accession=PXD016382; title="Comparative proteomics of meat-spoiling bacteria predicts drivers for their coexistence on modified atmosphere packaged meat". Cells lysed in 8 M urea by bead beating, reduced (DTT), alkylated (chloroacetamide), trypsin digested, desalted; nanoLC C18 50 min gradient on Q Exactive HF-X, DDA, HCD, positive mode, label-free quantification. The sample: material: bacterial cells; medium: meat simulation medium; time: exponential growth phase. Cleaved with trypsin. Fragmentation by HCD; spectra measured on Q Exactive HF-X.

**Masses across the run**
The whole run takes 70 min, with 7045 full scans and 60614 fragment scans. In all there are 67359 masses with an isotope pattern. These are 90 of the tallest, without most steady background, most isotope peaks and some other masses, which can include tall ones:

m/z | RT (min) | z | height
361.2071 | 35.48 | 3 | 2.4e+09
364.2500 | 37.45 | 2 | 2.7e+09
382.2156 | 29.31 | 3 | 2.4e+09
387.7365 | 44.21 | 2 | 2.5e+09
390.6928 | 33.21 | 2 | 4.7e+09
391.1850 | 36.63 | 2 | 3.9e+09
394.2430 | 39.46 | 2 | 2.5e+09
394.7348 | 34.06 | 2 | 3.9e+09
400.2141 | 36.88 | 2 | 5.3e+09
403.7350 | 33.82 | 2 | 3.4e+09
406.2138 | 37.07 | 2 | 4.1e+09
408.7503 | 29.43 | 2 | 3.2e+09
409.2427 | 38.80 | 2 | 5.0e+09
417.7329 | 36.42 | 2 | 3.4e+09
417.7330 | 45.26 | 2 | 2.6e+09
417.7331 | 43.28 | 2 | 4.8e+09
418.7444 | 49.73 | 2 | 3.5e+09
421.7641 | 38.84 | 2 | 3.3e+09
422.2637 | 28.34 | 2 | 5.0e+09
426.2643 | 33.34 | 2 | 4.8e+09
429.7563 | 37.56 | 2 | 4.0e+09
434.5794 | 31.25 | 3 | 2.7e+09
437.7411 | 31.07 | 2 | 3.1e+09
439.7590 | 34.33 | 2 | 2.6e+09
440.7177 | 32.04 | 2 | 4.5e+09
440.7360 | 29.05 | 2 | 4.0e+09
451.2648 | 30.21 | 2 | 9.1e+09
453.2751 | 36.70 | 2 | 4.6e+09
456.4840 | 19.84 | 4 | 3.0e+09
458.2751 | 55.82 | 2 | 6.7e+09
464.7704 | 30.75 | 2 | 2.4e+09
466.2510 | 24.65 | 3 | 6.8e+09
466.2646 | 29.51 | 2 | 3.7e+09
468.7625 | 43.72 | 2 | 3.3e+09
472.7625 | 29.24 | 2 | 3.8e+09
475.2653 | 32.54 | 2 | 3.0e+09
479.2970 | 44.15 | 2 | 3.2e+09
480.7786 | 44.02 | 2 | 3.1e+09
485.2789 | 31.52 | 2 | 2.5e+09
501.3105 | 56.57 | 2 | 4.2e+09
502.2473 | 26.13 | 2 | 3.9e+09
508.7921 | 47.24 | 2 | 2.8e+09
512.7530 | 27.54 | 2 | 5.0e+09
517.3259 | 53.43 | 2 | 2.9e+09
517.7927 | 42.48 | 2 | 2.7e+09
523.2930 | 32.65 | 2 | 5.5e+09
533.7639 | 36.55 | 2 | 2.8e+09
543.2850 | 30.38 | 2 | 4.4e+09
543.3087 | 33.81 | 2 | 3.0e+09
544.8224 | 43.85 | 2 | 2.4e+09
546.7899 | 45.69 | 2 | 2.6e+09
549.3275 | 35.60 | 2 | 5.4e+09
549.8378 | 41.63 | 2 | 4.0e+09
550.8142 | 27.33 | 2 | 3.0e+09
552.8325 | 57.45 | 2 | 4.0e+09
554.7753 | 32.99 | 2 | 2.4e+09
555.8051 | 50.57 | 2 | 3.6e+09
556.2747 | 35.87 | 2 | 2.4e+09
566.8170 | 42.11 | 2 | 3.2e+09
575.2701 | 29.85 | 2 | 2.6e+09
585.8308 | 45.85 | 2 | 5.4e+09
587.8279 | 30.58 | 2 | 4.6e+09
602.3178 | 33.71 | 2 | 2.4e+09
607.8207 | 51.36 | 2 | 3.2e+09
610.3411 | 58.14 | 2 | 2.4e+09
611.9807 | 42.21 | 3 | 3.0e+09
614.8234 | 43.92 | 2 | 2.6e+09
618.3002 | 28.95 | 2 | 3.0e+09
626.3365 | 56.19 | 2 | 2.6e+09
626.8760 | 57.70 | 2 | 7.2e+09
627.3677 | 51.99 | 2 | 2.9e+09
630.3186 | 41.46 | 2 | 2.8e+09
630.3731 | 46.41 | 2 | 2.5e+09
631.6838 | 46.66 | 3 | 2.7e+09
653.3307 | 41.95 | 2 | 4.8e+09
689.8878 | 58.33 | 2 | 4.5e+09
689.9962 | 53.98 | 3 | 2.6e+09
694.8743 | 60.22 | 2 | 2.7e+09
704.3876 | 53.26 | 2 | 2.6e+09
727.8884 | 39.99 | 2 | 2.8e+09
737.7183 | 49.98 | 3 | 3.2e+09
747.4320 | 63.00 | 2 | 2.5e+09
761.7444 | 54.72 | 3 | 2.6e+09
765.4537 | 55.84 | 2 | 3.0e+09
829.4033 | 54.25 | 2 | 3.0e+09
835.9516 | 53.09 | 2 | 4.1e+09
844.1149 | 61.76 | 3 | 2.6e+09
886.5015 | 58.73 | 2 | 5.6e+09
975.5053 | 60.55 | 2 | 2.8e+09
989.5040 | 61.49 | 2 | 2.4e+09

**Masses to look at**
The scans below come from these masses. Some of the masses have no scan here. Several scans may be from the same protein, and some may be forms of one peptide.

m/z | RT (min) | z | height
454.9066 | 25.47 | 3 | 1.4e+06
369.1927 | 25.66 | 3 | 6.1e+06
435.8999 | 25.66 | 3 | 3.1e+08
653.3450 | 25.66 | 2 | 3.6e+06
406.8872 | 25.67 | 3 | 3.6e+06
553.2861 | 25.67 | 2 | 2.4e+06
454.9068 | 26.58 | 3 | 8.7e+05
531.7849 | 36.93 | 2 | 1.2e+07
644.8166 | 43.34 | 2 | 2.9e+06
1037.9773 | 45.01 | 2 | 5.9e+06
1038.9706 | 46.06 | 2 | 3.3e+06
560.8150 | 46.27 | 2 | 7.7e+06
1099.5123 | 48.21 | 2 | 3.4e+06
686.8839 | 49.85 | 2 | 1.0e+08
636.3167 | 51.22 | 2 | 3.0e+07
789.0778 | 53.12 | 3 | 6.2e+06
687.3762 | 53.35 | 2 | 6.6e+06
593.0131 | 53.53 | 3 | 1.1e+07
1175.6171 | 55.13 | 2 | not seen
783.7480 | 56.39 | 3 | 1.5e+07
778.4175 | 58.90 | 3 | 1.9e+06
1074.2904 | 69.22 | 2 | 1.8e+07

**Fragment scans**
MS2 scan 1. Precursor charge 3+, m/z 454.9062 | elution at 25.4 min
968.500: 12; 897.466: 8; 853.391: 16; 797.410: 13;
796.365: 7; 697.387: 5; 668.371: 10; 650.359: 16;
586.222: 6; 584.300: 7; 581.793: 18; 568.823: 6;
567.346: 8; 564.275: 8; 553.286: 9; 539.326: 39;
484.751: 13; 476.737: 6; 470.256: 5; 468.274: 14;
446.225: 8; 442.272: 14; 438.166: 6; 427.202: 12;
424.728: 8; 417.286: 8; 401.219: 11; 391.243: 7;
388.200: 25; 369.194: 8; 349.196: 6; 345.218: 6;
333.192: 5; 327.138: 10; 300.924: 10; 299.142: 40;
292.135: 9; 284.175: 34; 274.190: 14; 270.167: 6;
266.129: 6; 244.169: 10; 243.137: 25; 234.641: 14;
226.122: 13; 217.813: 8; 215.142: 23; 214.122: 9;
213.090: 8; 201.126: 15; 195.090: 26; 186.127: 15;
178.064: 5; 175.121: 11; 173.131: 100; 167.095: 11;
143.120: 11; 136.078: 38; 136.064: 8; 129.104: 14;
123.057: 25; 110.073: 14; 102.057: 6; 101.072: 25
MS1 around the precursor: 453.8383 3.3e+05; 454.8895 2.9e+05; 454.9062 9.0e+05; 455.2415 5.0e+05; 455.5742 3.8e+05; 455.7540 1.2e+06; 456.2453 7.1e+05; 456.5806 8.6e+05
Assigned peaks: y1+ at 175.121 | y2+ at 274.190 | y3+ at 468.274 | y3++ at 234.641 | y4+ at 567.346 | y4++ at 284.175 | y7+ at 897.466 | y8+ at 968.500 | y8++ at 484.751 | y9++ at 553.286 | y9+++ at 369.194 | y10++ at 581.793 | y10+++ at 388.200 | b2+ at 201.126 | b8+ at 796.365 | a2+ at 173.131 | GHA internal at 266.129 | H immonium at 110.073
Candidate sequences: {"SIGHANTDVH[+57.0215]VR": 0.90}
From: Universal stress protein (KIJ12_08335, A0A9Q3SWN6)

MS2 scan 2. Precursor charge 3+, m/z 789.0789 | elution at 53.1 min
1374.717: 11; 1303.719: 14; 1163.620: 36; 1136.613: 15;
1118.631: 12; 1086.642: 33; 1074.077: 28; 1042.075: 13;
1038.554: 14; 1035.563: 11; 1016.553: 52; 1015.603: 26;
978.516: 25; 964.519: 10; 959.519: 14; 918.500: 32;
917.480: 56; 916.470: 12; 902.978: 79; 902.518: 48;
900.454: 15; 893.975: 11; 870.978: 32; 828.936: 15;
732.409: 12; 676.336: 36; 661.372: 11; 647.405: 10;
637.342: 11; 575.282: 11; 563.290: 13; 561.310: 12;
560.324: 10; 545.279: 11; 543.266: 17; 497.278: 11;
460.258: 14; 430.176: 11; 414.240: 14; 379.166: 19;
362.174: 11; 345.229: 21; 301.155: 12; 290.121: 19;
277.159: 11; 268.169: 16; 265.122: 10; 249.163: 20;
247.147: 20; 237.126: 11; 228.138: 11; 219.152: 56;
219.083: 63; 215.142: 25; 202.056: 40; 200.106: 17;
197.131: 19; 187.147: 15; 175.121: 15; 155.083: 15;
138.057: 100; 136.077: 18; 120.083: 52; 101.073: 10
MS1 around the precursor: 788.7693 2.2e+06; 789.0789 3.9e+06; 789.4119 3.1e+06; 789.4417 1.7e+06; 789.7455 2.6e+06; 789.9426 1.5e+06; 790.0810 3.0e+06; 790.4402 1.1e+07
Assigned peaks: y1+ at 175.121 | y5+ at 647.405 | y8+ at 964.519 | y9+ at 1035.563 | y10+ at 1136.613 | y11++ at 637.342 | y12+ at 1374.717 | y16++ at 902.978 | y17++ at 959.519 | y19++ at 1038.554 | y20++ at 1074.077 | b2+ at 219.083 | b3+ at 290.121 | y16-CH4SO++ at 870.978 | y16-H2O++ at 893.975 | y20-CH4SO++ at 1042.075 | b2-CH4SO+ at 155.083 | b6-CH4SO+ at 497.278 | b6-H2O+ at 543.266 | b18-H2O++ at 900.454 | F immonium at 120.083
Candidate sequences: {"AM[+15.9949]AGTIPSFVTHTATTDVLIM[+15.9949]R": 0.90}
From: Universal stress protein (KIJ12_08335, A0A9Q3SWN6)
Further peaks fit a co-eluting peptide: TYNIAILGATGAVGTR, charge 2, m/z 789.45; its peaks: b2+ at 265.122 | b3+ at 379.166 | y6+ at 560.324 | b5+ at 563.290 | y7+ at 661.372 | y8+ at 732.409 | y10+ at 902.518 | y11+ at 1015.603 | y12+ at 1086.642

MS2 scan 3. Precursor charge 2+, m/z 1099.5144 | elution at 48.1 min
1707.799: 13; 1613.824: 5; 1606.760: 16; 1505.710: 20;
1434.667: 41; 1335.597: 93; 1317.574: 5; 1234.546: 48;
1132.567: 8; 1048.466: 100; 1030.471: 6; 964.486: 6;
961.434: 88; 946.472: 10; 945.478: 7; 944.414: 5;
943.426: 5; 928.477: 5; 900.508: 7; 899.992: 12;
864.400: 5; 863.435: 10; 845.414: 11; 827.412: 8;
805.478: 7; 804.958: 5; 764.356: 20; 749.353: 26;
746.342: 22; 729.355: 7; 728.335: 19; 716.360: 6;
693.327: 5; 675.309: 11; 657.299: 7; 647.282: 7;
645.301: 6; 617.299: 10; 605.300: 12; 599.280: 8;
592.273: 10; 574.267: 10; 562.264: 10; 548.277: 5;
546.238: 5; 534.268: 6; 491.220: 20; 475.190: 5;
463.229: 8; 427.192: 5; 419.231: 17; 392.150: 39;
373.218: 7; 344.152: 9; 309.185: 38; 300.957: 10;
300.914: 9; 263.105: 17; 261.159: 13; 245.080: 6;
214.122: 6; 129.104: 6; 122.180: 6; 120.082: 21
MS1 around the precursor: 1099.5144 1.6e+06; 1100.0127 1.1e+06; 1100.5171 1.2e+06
Assigned peaks: y2+ at 261.159 | y4+ at 419.231 | y5+ at 548.277 | y6+ at 605.300 | y8+ at 749.353 | y10+ at 961.434 | y11+ at 1048.466 | y12+ at 1234.546 | y13+ at 1335.597 | y14+ at 1434.667 | y15+ at 1505.710 | y16+ at 1606.760 | y17+ at 1707.799 | b2+ at 263.105 | b3+ at 392.150 | b4+ at 491.220 | b5+ at 592.273 | b7+ at 764.356 | b8+ at 863.435 | y1-H2O+ at 129.104 | y10-H2O+ at 943.426 | y10-NH3+ at 944.414 | y13-H2O+ at 1317.574 | b6-H2O+ at 675.309 | b7-H2O+ at 746.342 | b8-H2O+ at 845.414 | b9-H2O+ at 946.472 | DE internal at 245.080 | DEV internal at 344.152 | F immonium at 120.082
Candidate sequences: {"FDEVTTAVTWSPDGSGESANK": 0.99}
From: DUF4767 domain-containing protein (KIJ12_09310, A0A9Q3SZF2)

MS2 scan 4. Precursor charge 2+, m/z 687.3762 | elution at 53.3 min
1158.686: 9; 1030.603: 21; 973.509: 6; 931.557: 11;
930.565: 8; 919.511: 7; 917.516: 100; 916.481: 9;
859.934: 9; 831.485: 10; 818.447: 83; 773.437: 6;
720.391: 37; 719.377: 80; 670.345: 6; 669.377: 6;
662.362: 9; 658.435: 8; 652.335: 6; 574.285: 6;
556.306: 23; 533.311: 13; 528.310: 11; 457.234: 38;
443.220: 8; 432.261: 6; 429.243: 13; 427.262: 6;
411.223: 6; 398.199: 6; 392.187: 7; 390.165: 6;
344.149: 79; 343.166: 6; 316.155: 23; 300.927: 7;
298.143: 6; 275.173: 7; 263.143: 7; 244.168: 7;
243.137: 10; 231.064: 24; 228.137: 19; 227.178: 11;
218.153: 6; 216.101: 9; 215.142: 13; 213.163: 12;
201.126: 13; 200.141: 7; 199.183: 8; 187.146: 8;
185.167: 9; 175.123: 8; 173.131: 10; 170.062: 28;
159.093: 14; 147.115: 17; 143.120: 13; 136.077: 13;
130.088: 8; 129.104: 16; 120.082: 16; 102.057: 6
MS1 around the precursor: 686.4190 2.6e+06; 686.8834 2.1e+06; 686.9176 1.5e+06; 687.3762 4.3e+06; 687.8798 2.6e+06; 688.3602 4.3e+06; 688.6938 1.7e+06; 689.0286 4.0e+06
Assigned peaks: y1+ at 175.123 | y4+ at 432.261 | y5+ at 533.311 | y7+ at 719.377 | y8+ at 818.447 | y9+ at 917.516 | y10+ at 1030.603 | b2+ at 231.064 | b3+ at 344.149 | b4+ at 457.234 | b5+ at 556.306 | a3+ at 316.155 | a4+ at 429.243 | a5+ at 528.310 | LS-CO internal at 173.131 | IV-CO internal at 185.167 | LI-CO internal at 199.183 | LS internal at 201.126 | IV internal at 213.163 | LI internal at 227.178 | E immonium at 102.057
Candidate sequences: {"N[+0.9840]DLIVVGETGLSR": 0.98}
From: Universal stress protein (KIJ12_08335, A0A9Q3SWN6)

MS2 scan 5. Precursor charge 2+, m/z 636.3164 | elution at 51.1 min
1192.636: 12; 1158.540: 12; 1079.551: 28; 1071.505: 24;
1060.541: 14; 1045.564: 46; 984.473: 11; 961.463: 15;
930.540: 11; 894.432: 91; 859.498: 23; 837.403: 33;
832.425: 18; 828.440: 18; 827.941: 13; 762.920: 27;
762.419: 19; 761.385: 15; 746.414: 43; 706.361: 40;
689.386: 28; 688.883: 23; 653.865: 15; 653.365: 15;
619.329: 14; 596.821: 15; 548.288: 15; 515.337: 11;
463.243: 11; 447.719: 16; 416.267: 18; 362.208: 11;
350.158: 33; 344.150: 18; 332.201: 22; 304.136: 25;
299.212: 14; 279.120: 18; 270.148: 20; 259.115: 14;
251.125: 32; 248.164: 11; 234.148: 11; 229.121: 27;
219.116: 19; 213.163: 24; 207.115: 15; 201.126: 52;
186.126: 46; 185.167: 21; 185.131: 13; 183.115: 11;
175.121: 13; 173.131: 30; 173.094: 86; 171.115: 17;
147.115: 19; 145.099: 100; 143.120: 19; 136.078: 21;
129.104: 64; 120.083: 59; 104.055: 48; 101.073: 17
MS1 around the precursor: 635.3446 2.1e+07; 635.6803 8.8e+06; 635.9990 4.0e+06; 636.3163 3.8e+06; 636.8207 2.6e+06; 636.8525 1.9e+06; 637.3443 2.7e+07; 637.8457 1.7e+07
Assigned peaks: y1+ at 147.115 | y2+ at 234.148 | y3+ at 362.208 | y4+ at 548.288 | y5+ at 619.329 | y6+ at 706.361 | y7+ at 837.403 | y8+ at 984.473 | y9+ at 1071.505 | y10+ at 1158.540 | b2+ at 201.126 | y1-H2O+ at 129.104 | b2-H2O+ at 183.115 | b3-H2O+ at 270.148 | a2+ at 173.131 | Q immonium at 101.073 | M immonium at 104.055 | F immonium at 120.083
Candidate sequences: {"LSSFMSAWQSK": 0.99}
From: DUF4767 domain-containing protein (KIJ12_09310, A0A9Q3SZF2)

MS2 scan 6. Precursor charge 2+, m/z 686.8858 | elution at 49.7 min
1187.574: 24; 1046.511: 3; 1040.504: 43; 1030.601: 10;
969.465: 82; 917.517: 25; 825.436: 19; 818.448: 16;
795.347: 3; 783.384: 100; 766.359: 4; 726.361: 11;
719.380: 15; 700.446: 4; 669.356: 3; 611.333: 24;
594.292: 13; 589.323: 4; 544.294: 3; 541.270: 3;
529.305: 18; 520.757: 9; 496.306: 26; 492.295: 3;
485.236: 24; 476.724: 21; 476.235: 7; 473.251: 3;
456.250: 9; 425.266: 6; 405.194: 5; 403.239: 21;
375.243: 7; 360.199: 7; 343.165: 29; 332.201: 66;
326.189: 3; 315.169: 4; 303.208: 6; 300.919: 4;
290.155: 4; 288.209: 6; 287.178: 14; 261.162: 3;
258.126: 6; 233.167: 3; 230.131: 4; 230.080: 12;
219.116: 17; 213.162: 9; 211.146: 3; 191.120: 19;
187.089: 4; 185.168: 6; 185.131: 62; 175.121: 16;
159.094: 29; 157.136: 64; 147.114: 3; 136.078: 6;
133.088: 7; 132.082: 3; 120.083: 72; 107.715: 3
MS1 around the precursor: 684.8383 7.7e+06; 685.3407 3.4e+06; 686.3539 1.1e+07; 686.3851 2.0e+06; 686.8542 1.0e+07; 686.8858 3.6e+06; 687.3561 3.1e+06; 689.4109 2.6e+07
Against scan 4, the neutral mass is about 0.98 Da lighter. The peaks in common include that scan's y1+, y7+, y8+, y9+ and y10+. Moved by the same mass: that scan's b2+ to 230.080, b3+ to 343.165, b4+ to 456.250.
Assigned peaks: y1+ at 175.121 | y3+ at 375.243 | y7+ at 719.380 | y8+ at 818.448 | y9+ at 917.517 | y10+ at 1030.601 | b2+ at 230.080 | b3+ at 343.165 | b4+ at 456.250 | a3+ at 315.169
Candidate sequences: {"NDLIVVGETGLSR": 0.90}
From: Universal stress protein (KIJ12_08335, A0A9Q3SWN6)
Further peaks fit a co-eluting peptide: AIFAWGDDAHLR, charge 2, m/z 686.35; its peaks: b2+ at 185.131 | y2+ at 288.209 | b3+ at 332.201 | b4+ at 403.239 | y3+ at 425.266 | y4+ at 496.306 | b5+ at 589.323 | y5+ at 611.333 | y6+ at 726.361 | y7+ at 783.384 | y8+ at 969.465 | y9+ at 1040.504 | y10+ at 1187.574

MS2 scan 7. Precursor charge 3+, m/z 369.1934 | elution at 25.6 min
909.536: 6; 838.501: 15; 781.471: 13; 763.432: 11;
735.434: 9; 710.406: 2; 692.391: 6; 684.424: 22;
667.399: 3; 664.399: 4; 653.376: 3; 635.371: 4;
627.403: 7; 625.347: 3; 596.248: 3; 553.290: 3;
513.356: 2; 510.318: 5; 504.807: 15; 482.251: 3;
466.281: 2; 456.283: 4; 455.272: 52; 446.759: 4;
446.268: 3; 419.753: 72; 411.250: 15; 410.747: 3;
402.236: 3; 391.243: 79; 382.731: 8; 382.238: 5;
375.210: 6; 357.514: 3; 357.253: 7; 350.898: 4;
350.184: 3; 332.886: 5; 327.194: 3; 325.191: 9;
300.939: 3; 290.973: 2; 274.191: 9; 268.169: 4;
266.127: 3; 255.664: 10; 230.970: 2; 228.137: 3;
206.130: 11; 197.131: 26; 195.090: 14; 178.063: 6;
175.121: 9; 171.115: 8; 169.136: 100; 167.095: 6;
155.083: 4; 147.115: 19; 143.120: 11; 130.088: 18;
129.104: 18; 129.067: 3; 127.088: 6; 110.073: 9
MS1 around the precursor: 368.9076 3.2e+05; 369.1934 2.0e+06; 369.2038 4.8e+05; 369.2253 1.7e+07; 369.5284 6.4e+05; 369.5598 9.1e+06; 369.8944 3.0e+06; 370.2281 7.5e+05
Assigned peaks: y1+ at 175.121 | y2+ at 274.191 | y3+ at 411.250 | y3++ at 206.130 | y4+ at 510.318 | y4++ at 255.664 | y5+ at 625.347 | y9+++ at 350.184 | b2+ at 195.090 | b3+ at 266.127 | b6+ at 596.248 | a2+ at 167.095 | H immonium at 110.073
Candidate sequences: {"GHANTDVHVR": 0.90}
From: Universal stress protein (KIJ12_08335, A0A9Q3SWN6)

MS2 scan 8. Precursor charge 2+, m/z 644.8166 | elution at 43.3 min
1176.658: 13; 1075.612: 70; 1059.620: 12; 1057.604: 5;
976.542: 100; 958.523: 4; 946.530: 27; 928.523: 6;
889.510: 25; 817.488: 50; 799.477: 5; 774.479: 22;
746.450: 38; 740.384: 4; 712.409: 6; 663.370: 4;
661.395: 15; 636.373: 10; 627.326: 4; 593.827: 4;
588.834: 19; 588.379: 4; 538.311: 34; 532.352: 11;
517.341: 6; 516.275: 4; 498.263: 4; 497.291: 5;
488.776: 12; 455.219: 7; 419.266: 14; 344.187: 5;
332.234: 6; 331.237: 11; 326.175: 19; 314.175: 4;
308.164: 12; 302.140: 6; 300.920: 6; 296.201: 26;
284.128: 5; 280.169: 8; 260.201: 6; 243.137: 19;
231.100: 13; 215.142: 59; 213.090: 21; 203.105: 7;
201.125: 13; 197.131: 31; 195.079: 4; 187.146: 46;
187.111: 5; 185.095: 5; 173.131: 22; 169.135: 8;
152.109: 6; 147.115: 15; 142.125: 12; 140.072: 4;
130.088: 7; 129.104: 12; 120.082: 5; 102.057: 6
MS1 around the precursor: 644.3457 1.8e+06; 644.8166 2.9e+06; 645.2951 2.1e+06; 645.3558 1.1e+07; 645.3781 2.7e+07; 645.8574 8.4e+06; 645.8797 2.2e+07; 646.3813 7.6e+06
Assigned peaks: nothing assigned
Candidate sequences: unidentified

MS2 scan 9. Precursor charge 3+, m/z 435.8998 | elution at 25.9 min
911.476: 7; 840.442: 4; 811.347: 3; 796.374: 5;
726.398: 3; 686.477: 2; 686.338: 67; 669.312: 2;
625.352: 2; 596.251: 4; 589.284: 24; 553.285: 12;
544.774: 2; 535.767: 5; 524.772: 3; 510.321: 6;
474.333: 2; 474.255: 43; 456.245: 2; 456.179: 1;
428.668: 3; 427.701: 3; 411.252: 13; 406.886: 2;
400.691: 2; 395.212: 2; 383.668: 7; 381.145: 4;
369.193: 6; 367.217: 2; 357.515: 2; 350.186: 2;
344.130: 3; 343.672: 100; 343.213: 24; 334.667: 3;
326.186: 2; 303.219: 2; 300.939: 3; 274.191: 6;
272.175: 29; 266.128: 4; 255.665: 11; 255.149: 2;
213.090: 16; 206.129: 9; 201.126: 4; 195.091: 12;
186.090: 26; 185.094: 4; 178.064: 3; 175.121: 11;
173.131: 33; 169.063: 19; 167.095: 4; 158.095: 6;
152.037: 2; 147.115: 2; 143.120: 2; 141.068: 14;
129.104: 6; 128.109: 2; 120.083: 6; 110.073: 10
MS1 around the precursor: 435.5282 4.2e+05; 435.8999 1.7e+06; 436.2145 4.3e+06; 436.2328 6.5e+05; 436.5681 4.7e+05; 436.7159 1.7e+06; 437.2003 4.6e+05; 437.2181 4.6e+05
Relative to scan 1, this peptide measures about 57.02 Da lighter. Recurring here: scan 1's b2+, b8+, y1+ and y2+. Shifted by that mass, divided by the ion's charge: that scan's y3+ to 411.252, y3++ to 206.129, y4+ to 510.321, y4++ to 255.665, y7+ to 840.442.
Assigned peaks: y1+ at 175.121 | y2+ at 274.191 | y3+ at 411.252 | y3++ at 206.129 | y4+ at 510.321 | y4++ at 255.665 | y5+ at 625.352 | y6+ at 726.398 | y7+ at 840.442 | y8+ at 911.476 | y8++ at 456.245 | y9++ at 524.772 | y9+++ at 350.186 | y10++ at 553.285 | y10+++ at 369.193 | y11+++ at 406.886 | b2+ at 201.126 | b4+ at 395.212 | b8+ at 796.374 | y1-NH3+ at 158.095 | y10-NH3++ at 544.774 | a2+ at 173.131 | GHA internal at 266.128 | H immonium at 110.073
Candidate sequences: {"SIGHANTDVHVR": 0.99}
From: Universal stress protein (KIJ12_08335, A0A9Q3SWN6)
Further peaks fit a co-eluting peptide: ANPDMPAR, charge 2, m/z 436.21; its peaks: b2+ at 186.090 | y3+ at 343.213 | y4+ at 474.255 | y5+ at 589.284 | y6+ at 686.338

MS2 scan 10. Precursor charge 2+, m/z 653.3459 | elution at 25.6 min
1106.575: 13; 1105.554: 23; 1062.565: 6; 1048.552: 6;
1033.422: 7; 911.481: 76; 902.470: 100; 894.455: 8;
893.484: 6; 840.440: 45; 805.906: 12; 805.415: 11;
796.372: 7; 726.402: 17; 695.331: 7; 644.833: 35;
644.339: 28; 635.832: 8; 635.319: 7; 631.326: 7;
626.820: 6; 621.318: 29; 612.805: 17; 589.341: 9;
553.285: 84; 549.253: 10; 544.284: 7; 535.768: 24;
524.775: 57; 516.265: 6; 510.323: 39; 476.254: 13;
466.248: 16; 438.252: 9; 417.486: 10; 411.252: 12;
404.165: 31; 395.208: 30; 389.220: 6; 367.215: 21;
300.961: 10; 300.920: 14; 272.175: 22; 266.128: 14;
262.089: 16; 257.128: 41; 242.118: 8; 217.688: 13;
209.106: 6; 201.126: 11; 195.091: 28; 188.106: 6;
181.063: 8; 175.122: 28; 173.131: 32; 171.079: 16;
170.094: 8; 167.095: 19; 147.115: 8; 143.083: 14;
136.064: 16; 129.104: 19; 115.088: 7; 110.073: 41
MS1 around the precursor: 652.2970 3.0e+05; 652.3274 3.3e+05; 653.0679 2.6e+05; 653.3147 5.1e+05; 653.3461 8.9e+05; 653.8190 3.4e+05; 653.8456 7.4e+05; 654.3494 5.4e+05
The same neutral mass as scan 9, at another charge and at about the same time. The peaks in common include that scan's y1+, y3+, y4+, y6+, y7+, y8+, y9++ and y10++.
Assigned peaks: y1+ at 175.122 | y3+ at 411.252 | y4+ at 510.323 | y6+ at 726.402 | y7+ at 840.440 | y8+ at 911.481 | y9+ at 1048.552 | y9++ at 524.775 | y10+ at 1105.554 | y10++ at 553.285 | b2+ at 201.126 | b4+ at 395.208 | b5+ at 466.248 | b8+ at 796.372 | y8-NH3+ at 894.455 | y9-NH3++ at 516.265 | y10-H2O++ at 544.284 | a2+ at 173.131 | a4+ at 367.215 | a5+ at 438.252 | prec-H2O++ at 644.339 | prec-NH3++ at 644.833 | GH-CO internal at 167.095 | GH internal at 195.091 | HA internal at 209.106 | GHA internal at 266.128 | H immonium at 110.073
Candidate sequences: {"SIGHANTDVHVR": 0.99}
From: Universal stress protein (KIJ12_08335, A0A9Q3SWN6)

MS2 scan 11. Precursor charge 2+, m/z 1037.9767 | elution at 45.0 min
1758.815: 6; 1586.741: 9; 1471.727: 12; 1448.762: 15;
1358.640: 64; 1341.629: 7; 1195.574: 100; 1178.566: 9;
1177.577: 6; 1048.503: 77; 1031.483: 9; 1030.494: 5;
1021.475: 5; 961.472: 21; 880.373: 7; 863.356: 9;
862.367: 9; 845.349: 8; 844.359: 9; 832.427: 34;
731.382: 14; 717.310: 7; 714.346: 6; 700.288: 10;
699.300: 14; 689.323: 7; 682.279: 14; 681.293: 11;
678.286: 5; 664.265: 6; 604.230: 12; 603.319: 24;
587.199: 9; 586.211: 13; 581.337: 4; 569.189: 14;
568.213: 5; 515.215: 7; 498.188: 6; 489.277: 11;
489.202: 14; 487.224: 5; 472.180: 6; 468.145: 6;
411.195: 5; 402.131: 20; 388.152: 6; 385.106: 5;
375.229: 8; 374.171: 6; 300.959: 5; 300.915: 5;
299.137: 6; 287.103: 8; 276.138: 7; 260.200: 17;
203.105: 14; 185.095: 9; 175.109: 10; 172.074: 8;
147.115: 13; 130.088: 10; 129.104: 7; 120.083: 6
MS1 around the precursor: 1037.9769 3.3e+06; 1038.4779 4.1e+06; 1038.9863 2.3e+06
Assigned peaks: y1+ at 147.115 | y2+ at 260.200 | y3+ at 375.229 | y4+ at 489.277 | y5+ at 603.319 | y6+ at 731.382 | y7+ at 832.427 | y8+ at 961.472 | y9+ at 1048.503 | y10+ at 1195.574 | y11+ at 1358.640 | y12+ at 1471.727 | y13+ at 1586.741 | y15+ at 1758.815 | b2+ at 203.105 | b4+ at 374.171 | b5+ at 489.202 | b6+ at 604.230 | b7+ at 717.310 | b8+ at 880.373 | y1-H2O+ at 129.104 | y1-NH3+ at 130.088 | y6-NH3+ at 714.346 | y9-H2O+ at 1030.494 | y9-NH3+ at 1031.483 | b2-H2O+ at 185.095 | b3-H2O+ at 299.137 | b6-NH3+ at 587.199 | b7-H2O+ at 699.300 | b7-NH3+ at 700.288 | b8-H2O+ at 862.367 | b8-NH3+ at 863.356 | a2+ at 175.109 | a7+ at 689.323 | NG internal at 172.074 | NGD internal at 287.103 | TNGD internal at 388.152 | NGDD internal at 402.131 | F immonium at 120.083
Candidate sequences: {"TTNGDDLYFSETQNNDLK": 0.99}
From: DUF4767 domain-containing protein (KIJ12_09310, A0A9Q3SZF2)

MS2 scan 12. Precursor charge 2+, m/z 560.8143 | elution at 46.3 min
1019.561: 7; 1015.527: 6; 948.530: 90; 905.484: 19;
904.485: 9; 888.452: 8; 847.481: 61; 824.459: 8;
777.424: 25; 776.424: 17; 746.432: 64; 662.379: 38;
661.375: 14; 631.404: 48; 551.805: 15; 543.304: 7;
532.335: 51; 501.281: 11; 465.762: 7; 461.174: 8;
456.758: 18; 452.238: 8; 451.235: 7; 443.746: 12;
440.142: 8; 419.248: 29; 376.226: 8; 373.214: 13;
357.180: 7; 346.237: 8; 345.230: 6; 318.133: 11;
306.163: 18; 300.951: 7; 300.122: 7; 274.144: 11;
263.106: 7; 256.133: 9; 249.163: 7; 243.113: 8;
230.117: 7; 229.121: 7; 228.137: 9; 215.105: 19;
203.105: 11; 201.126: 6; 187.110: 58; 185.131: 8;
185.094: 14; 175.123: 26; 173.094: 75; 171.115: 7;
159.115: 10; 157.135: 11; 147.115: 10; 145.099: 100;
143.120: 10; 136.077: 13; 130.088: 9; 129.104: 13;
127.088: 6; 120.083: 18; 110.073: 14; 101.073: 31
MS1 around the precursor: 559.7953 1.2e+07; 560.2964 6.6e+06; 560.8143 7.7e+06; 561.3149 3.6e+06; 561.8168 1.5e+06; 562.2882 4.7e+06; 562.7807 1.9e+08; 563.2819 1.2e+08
Assigned peaks: y1+ at 175.123 | y2+ at 306.163 | y3+ at 419.248 | y4+ at 532.335 | y5+ at 631.404 | y6+ at 746.432 | y7+ at 847.481 | y8+ at 948.530 | y9+ at 1019.561 | b2+ at 173.094 | b3+ at 274.144 | y8-H2O++ at 465.762 | y9-H2O++ at 501.281 | b3-H2O+ at 256.133 | b4-H2O+ at 357.180 | a2+ at 145.099 | prec-H2O++ at 551.805 | TT-H2O internal at 185.094 | DV-CO internal at 187.110 | TT internal at 203.105 | DV internal at 215.105 | TTD-H2O internal at 300.122 | TTD internal at 318.133
Candidate sequences: {"TATTDVLIMR": 0.99}
From: Universal stress protein (KIJ12_08335, A0A9Q3SWN6)

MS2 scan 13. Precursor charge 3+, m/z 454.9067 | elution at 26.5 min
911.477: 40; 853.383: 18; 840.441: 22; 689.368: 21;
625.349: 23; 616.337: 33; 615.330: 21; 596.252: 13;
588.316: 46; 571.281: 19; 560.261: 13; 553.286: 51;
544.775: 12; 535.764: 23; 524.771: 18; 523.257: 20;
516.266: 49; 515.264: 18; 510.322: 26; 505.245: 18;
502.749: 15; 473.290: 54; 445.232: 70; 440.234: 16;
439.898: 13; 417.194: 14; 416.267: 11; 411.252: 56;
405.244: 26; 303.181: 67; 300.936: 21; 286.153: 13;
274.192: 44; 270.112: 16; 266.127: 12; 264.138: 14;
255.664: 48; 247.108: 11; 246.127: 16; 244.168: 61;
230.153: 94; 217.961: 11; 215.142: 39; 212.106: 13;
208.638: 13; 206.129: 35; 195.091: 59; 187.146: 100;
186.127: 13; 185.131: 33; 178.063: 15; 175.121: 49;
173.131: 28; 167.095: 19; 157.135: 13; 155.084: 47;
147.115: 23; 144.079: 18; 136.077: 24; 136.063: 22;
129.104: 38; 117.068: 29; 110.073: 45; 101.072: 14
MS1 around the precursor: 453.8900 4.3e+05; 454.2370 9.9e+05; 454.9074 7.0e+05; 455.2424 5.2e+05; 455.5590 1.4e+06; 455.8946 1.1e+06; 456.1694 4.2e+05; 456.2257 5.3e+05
Compared with scan 9, this peptide measures about 57.02 Da heavier. Recurring here: that scan's y3++, y4+, y4++, y5+, y7+, y8+, y9++ and y10++. Shifted by that mass: scan 9's b8+ to 853.383.
Assigned peaks: y1+ at 175.121 | y2+ at 274.192 | y3+ at 411.252 | y3++ at 206.129 | y4+ at 510.322 | y4++ at 255.664 | y5+ at 625.349 | y7+ at 840.441 | y8+ at 911.477 | y9++ at 524.771 | y10++ at 553.286 | b8+ at 853.383 | y9-NH3++ at 516.266 | y10-NH3++ at 544.775 | a1+ at 117.068 | a2+ at 230.153 | GHA internal at 266.127 | H immonium at 110.073
Candidate sequences: {"[+57.0215]-SIGHANTDVHVR": 0.70}
From: Universal stress protein (KIJ12_08335, A0A9Q3SWN6), if the peptide is right

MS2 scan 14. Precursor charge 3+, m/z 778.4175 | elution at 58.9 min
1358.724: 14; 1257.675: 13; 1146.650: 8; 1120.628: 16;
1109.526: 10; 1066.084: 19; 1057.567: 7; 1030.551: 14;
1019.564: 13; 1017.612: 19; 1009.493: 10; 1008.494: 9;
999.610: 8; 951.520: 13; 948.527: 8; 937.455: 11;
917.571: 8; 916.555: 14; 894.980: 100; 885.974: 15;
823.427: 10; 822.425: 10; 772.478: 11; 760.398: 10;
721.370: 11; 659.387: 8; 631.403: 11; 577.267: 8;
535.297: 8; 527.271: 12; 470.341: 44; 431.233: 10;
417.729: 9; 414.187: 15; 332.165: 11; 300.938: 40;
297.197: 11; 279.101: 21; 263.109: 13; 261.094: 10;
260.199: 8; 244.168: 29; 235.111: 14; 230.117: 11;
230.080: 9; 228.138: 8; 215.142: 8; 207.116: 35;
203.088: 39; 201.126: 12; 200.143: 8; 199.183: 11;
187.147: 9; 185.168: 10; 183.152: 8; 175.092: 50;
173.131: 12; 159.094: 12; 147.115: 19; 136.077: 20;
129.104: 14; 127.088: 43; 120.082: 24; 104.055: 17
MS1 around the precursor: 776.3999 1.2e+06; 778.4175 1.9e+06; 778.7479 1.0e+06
Relative to scan 12, this peptide measures about 1212.62 Da heavier. The peaks in common include scan 12's y5+, y8+ and y9+.
Assigned peaks: y5+ at 631.403 | y8+ at 948.527 | y9+ at 1019.564 | y11+ at 1257.675 | y12+ at 1358.724 | y16++ at 894.980 | y17++ at 951.520 | y19++ at 1030.551 | y20++ at 1066.084 | b2+ at 203.088 | y16-H2O++ at 885.974 | y20-NH3++ at 1057.567 | b5-H2O+ at 414.187 | b6-H2O+ at 527.271 | a2+ at 175.092 | AGT internal at 230.117 | PSF internal at 332.165 | PSFV internal at 431.233 | M immonium at 104.055 | F immonium at 120.082
Candidate sequences: {"AMAGTIPSFVTHTATTDVLIMR": 0.90}
From: Universal stress protein (KIJ12_08335, A0A9Q3SWN6)
Further peaks fit a co-eluting peptide: YDMETGEFIPLIK, charge 2, m/z 778.40; its peaks: y1+ at 147.115 | y2+ at 260.199 | b2+ at 279.101 | y4+ at 470.341 | y8+ at 916.555 | y9+ at 1017.612 | y10+ at 1146.650

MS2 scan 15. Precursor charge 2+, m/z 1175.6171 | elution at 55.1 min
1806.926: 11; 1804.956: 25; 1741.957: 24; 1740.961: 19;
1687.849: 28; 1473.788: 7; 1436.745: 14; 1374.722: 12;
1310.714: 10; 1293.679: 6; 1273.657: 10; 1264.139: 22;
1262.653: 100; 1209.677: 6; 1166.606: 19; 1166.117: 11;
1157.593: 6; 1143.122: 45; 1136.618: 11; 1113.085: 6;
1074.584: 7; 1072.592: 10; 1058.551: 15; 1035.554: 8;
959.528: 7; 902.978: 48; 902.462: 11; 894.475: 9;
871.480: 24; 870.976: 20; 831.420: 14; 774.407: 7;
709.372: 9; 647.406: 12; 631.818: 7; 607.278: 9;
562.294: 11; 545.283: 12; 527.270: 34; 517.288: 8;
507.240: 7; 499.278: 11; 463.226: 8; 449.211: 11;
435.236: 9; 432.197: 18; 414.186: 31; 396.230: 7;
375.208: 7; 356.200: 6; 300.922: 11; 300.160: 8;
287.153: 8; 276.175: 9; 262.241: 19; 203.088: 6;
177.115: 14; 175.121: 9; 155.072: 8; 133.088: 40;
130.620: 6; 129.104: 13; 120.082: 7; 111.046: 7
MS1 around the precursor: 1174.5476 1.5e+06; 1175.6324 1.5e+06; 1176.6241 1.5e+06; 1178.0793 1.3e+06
Assigned peaks: y1+ at 175.121 | y3+ at 435.236 | y5+ at 647.406 | y9+ at 1035.554 | y10+ at 1136.618 | y11+ at 1273.657 | y12+ at 1374.722 | y13+ at 1473.788 | y16+ at 1804.956 | y16++ at 902.978 | y17++ at 959.528 | b2+ at 203.088 | b5+ at 432.197 | b6+ at 545.283 | y11-CH4SO+ at 1209.677 | y16-CH4SO+ at 1740.961 | y16-CH4SO++ at 870.976 | y16-NH3++ at 894.475 | b5-H2O+ at 414.186 | b6-H2O+ at 527.270 | b11-H2O+ at 1058.551 | a6+ at 517.288 | prec-CH4SO++ at 1143.122 | prec-H2O++ at 1166.117 | prec-NH3++ at 1166.606 | F immonium at 120.082 | y16-CH4SO++ isotope at 871.480 | y16-CH4SO+ isotope at 1741.957
Candidate sequences: {"AMAGTIPSFVTHTATTDVLIM[+15.9949]R picked at isotope +1": 0.90}
From: Universal stress protein (KIJ12_08335, A0A9Q3SWN6)

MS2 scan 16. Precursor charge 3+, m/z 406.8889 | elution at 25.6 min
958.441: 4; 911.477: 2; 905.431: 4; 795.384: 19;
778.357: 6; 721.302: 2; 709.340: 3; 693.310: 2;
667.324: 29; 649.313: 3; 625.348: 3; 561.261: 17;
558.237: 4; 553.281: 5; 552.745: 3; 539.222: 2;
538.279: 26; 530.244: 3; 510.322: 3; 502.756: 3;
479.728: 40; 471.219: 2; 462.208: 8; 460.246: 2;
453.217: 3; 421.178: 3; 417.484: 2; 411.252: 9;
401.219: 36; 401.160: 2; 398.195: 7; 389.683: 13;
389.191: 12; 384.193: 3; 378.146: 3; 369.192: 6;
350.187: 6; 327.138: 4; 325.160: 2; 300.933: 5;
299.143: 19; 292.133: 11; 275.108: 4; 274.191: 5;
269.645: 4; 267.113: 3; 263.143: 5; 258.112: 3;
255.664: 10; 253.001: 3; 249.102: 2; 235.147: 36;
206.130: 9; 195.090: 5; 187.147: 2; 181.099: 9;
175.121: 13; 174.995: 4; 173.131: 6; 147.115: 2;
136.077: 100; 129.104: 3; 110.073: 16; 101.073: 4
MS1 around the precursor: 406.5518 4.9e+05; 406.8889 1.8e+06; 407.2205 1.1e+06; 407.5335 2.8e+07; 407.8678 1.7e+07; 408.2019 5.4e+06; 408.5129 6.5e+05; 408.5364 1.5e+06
Against scan 10, this peptide measures about 87.03 Da lighter. The two peak together, so the shorter may have broken off the longer in the ion source. The peaks in common include that scan's y1+, y3+, y4+, y8+ and y10++. Shifted by that mass: scan 10's b8+ to 709.340 (b7+ here).
Assigned peaks: y1+ at 175.121 | y2+ at 274.191 | y3+ at 411.252 | y3++ at 206.130 | y4+ at 510.322 | y4++ at 255.664 | y5+ at 625.348 | y8+ at 911.477 | y9+++ at 350.187 | y10++ at 553.281 | y10+++ at 369.192 | b7+ at 709.340 | H immonium at 110.073
Candidate sequences: {"IGHANTDVHVR": 0.90}
From: Universal stress protein (KIJ12_08335, A0A9Q3SWN6)

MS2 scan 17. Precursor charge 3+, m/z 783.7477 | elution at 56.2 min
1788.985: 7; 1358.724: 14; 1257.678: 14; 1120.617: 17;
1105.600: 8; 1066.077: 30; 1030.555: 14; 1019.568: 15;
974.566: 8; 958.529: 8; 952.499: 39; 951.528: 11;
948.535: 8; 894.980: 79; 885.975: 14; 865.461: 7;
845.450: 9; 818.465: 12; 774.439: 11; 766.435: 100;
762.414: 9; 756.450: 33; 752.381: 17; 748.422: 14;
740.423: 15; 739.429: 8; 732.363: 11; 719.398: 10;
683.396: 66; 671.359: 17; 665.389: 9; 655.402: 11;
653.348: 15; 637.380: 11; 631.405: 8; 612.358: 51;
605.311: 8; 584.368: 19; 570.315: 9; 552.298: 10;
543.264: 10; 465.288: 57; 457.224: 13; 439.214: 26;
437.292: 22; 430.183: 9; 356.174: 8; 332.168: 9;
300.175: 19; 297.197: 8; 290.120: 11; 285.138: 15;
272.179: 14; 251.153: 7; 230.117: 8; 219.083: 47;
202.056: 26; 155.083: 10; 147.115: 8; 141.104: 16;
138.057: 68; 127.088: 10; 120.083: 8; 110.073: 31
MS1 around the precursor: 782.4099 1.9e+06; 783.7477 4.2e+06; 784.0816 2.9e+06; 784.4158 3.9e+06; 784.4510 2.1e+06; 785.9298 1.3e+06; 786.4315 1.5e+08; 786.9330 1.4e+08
Compared with scan 2, this peptide measures about 15.99 Da lighter. The peaks in common include scan 2's b2+ and b3+. Moved by the same mass: that scan's y5+ to 631.405, y8+ to 948.535, y9+ to 1019.568, y10+ to 1120.617, y12+ to 1358.724.
Assigned peaks: y5+ at 631.405 | y8+ at 948.535 | y9+ at 1019.568 | y10+ at 1120.617 | y11+ at 1257.678 | y12+ at 1358.724 | y16++ at 894.980 | y17++ at 951.528 | y19++ at 1030.555 | y20++ at 1066.077 | b2+ at 219.083 | b3+ at 290.120 | y10-NH3++ at 552.298 | y12-NH3++ at 671.359 | y16-H2O++ at 885.975 | b2-CH4SO+ at 155.083 | b5-H2O+ at 430.183 | b6-H2O+ at 543.264 | prec-CH4SO+++ at 762.414 | AGT internal at 230.117 | PSF internal at 332.168 | H immonium at 110.073 | F immonium at 120.083
Candidate sequences: {"AM[+15.9949]AGTIPSFVTHTATTDVLIMR": 0.90}
From: Universal stress protein (KIJ12_08335, A0A9Q3SWN6)

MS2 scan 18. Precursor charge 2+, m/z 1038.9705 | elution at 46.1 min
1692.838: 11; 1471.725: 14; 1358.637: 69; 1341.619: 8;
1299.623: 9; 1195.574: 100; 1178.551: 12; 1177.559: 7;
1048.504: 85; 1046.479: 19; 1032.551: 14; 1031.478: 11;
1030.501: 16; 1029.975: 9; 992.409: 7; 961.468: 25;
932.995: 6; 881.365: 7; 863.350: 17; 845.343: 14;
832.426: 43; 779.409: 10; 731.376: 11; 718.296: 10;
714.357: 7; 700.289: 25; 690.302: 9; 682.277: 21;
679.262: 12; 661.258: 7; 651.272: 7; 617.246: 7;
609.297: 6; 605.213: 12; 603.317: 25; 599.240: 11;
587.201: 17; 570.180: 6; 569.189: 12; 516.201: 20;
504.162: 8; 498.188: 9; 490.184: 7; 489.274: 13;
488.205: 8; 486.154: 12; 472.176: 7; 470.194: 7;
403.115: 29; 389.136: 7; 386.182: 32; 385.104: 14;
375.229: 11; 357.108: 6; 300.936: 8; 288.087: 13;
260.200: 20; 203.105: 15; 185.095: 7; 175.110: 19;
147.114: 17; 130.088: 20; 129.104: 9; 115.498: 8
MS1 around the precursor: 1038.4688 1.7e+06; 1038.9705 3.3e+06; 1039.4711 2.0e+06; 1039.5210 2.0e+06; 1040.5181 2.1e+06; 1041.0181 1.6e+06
Assigned peaks: y1+ at 147.114 | y2+ at 260.200 | y3+ at 375.229 | y4+ at 489.274 | y5+ at 603.317 | y6+ at 731.376 | y7+ at 832.426 | y8+ at 961.468 | y9+ at 1048.504 | y10+ at 1195.574 | y11+ at 1358.637 | y12+ at 1471.725 | b2+ at 203.105 | b5+ at 490.184 | b6+ at 605.213 | b7+ at 718.296 | b8+ at 881.365 | y1-H2O+ at 129.104 | y1-NH3+ at 130.088 | y6-NH3+ at 714.357 | y9-H2O+ at 1030.501 | y9-NH3+ at 1031.478 | y10-H2O+ at 1177.559 | y10-NH3+ at 1178.551 | y11-NH3+ at 1341.619 | b2-H2O+ at 185.095 | b5-H2O+ at 472.176 | b6-H2O+ at 587.201 | b7-H2O+ at 700.289 | b8-H2O+ at 863.350 | a2+ at 175.110 | a7+ at 690.302 | N[+0.9840]GD internal at 288.087 | TN[+0.9840]GD internal at 389.136 | N[+0.9840]GDD internal at 403.115
Candidate sequences: {"TTN[+0.9840]GDDLYFSETQNNDLK picked at isotope +1": 0.90}
From: DUF4767 domain-containing protein (KIJ12_09310, A0A9Q3SZF2)

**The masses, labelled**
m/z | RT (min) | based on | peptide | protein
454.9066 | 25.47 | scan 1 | SIGHANTDVH[+57.0215]VR | Universal stress protein (A0A9Q3SWN6)
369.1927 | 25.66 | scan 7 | GHANTDVHVR | Universal stress protein (A0A9Q3SWN6)
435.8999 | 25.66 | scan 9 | SIGHANTDVHVR | Universal stress protein (A0A9Q3SWN6)
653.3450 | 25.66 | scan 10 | SIGHANTDVHVR | Universal stress protein (A0A9Q3SWN6)
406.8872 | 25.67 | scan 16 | IGHANTDVHVR | Universal stress protein (A0A9Q3SWN6)
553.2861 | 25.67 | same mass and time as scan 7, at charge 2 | GHANTDVHVR | Universal stress protein (A0A9Q3SWN6)
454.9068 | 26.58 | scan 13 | [+57.0215]-SIGHANTDVHVR (uncertain) | Universal stress protein (A0A9Q3SWN6), if the peptide is right
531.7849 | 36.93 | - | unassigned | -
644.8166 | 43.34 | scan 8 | unassigned | -
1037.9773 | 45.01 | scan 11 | TTNGDDLYFSETQNNDLK | DUF4767 domain-containing protein (A0A9Q3SZF2)
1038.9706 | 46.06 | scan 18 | TTN[+0.9840]GDDLYFSETQNNDLK picked at isotope +1 | DUF4767 domain-containing protein (A0A9Q3SZF2)
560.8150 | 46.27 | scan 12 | TATTDVLIMR | Universal stress protein (A0A9Q3SWN6)
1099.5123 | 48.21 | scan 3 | FDEVTTAVTWSPDGSGESANK | DUF4767 domain-containing protein (A0A9Q3SZF2)
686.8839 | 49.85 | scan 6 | NDLIVVGETGLSR | Universal stress protein (A0A9Q3SWN6)
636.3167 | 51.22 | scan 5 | LSSFMSAWQSK | DUF4767 domain-containing protein (A0A9Q3SZF2)
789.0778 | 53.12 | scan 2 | AM[+15.9949]AGTIPSFVTHTATTDVLIM[+15.9949]R | Universal stress protein (A0A9Q3SWN6)
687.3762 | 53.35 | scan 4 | N[+0.9840]DLIVVGETGLSR | Universal stress protein (A0A9Q3SWN6)
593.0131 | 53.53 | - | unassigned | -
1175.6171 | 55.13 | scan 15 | AMAGTIPSFVTHTATTDVLIM[+15.9949]R picked at isotope +1 | Universal stress protein (A0A9Q3SWN6)
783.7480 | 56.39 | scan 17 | AM[+15.9949]AGTIPSFVTHTATTDVLIMR | Universal stress protein (A0A9Q3SWN6)
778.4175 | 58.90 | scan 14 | AMAGTIPSFVTHTATTDVLIMR | Universal stress protein (A0A9Q3SWN6)
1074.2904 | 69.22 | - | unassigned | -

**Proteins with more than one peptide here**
- Scans 1, 2, 4, 6, 7, 9, 10, 12, 14, 15, 16 and 17: 6 peptides of Universal stress protein (KIJ12_08335, A0A9Q3SWN6). These scans cover residues 75-86, 104-116 and 120-141 of its 145 residues. Scan 13 may belong here too.
- Scans 3, 5, 11 and 18: 3 peptides of DUF4767 domain-containing protein (KIJ12_09310, A0A9Q3SZF2). These scans cover residues 96-106, 142-162 and 197-214 of its 223 residues.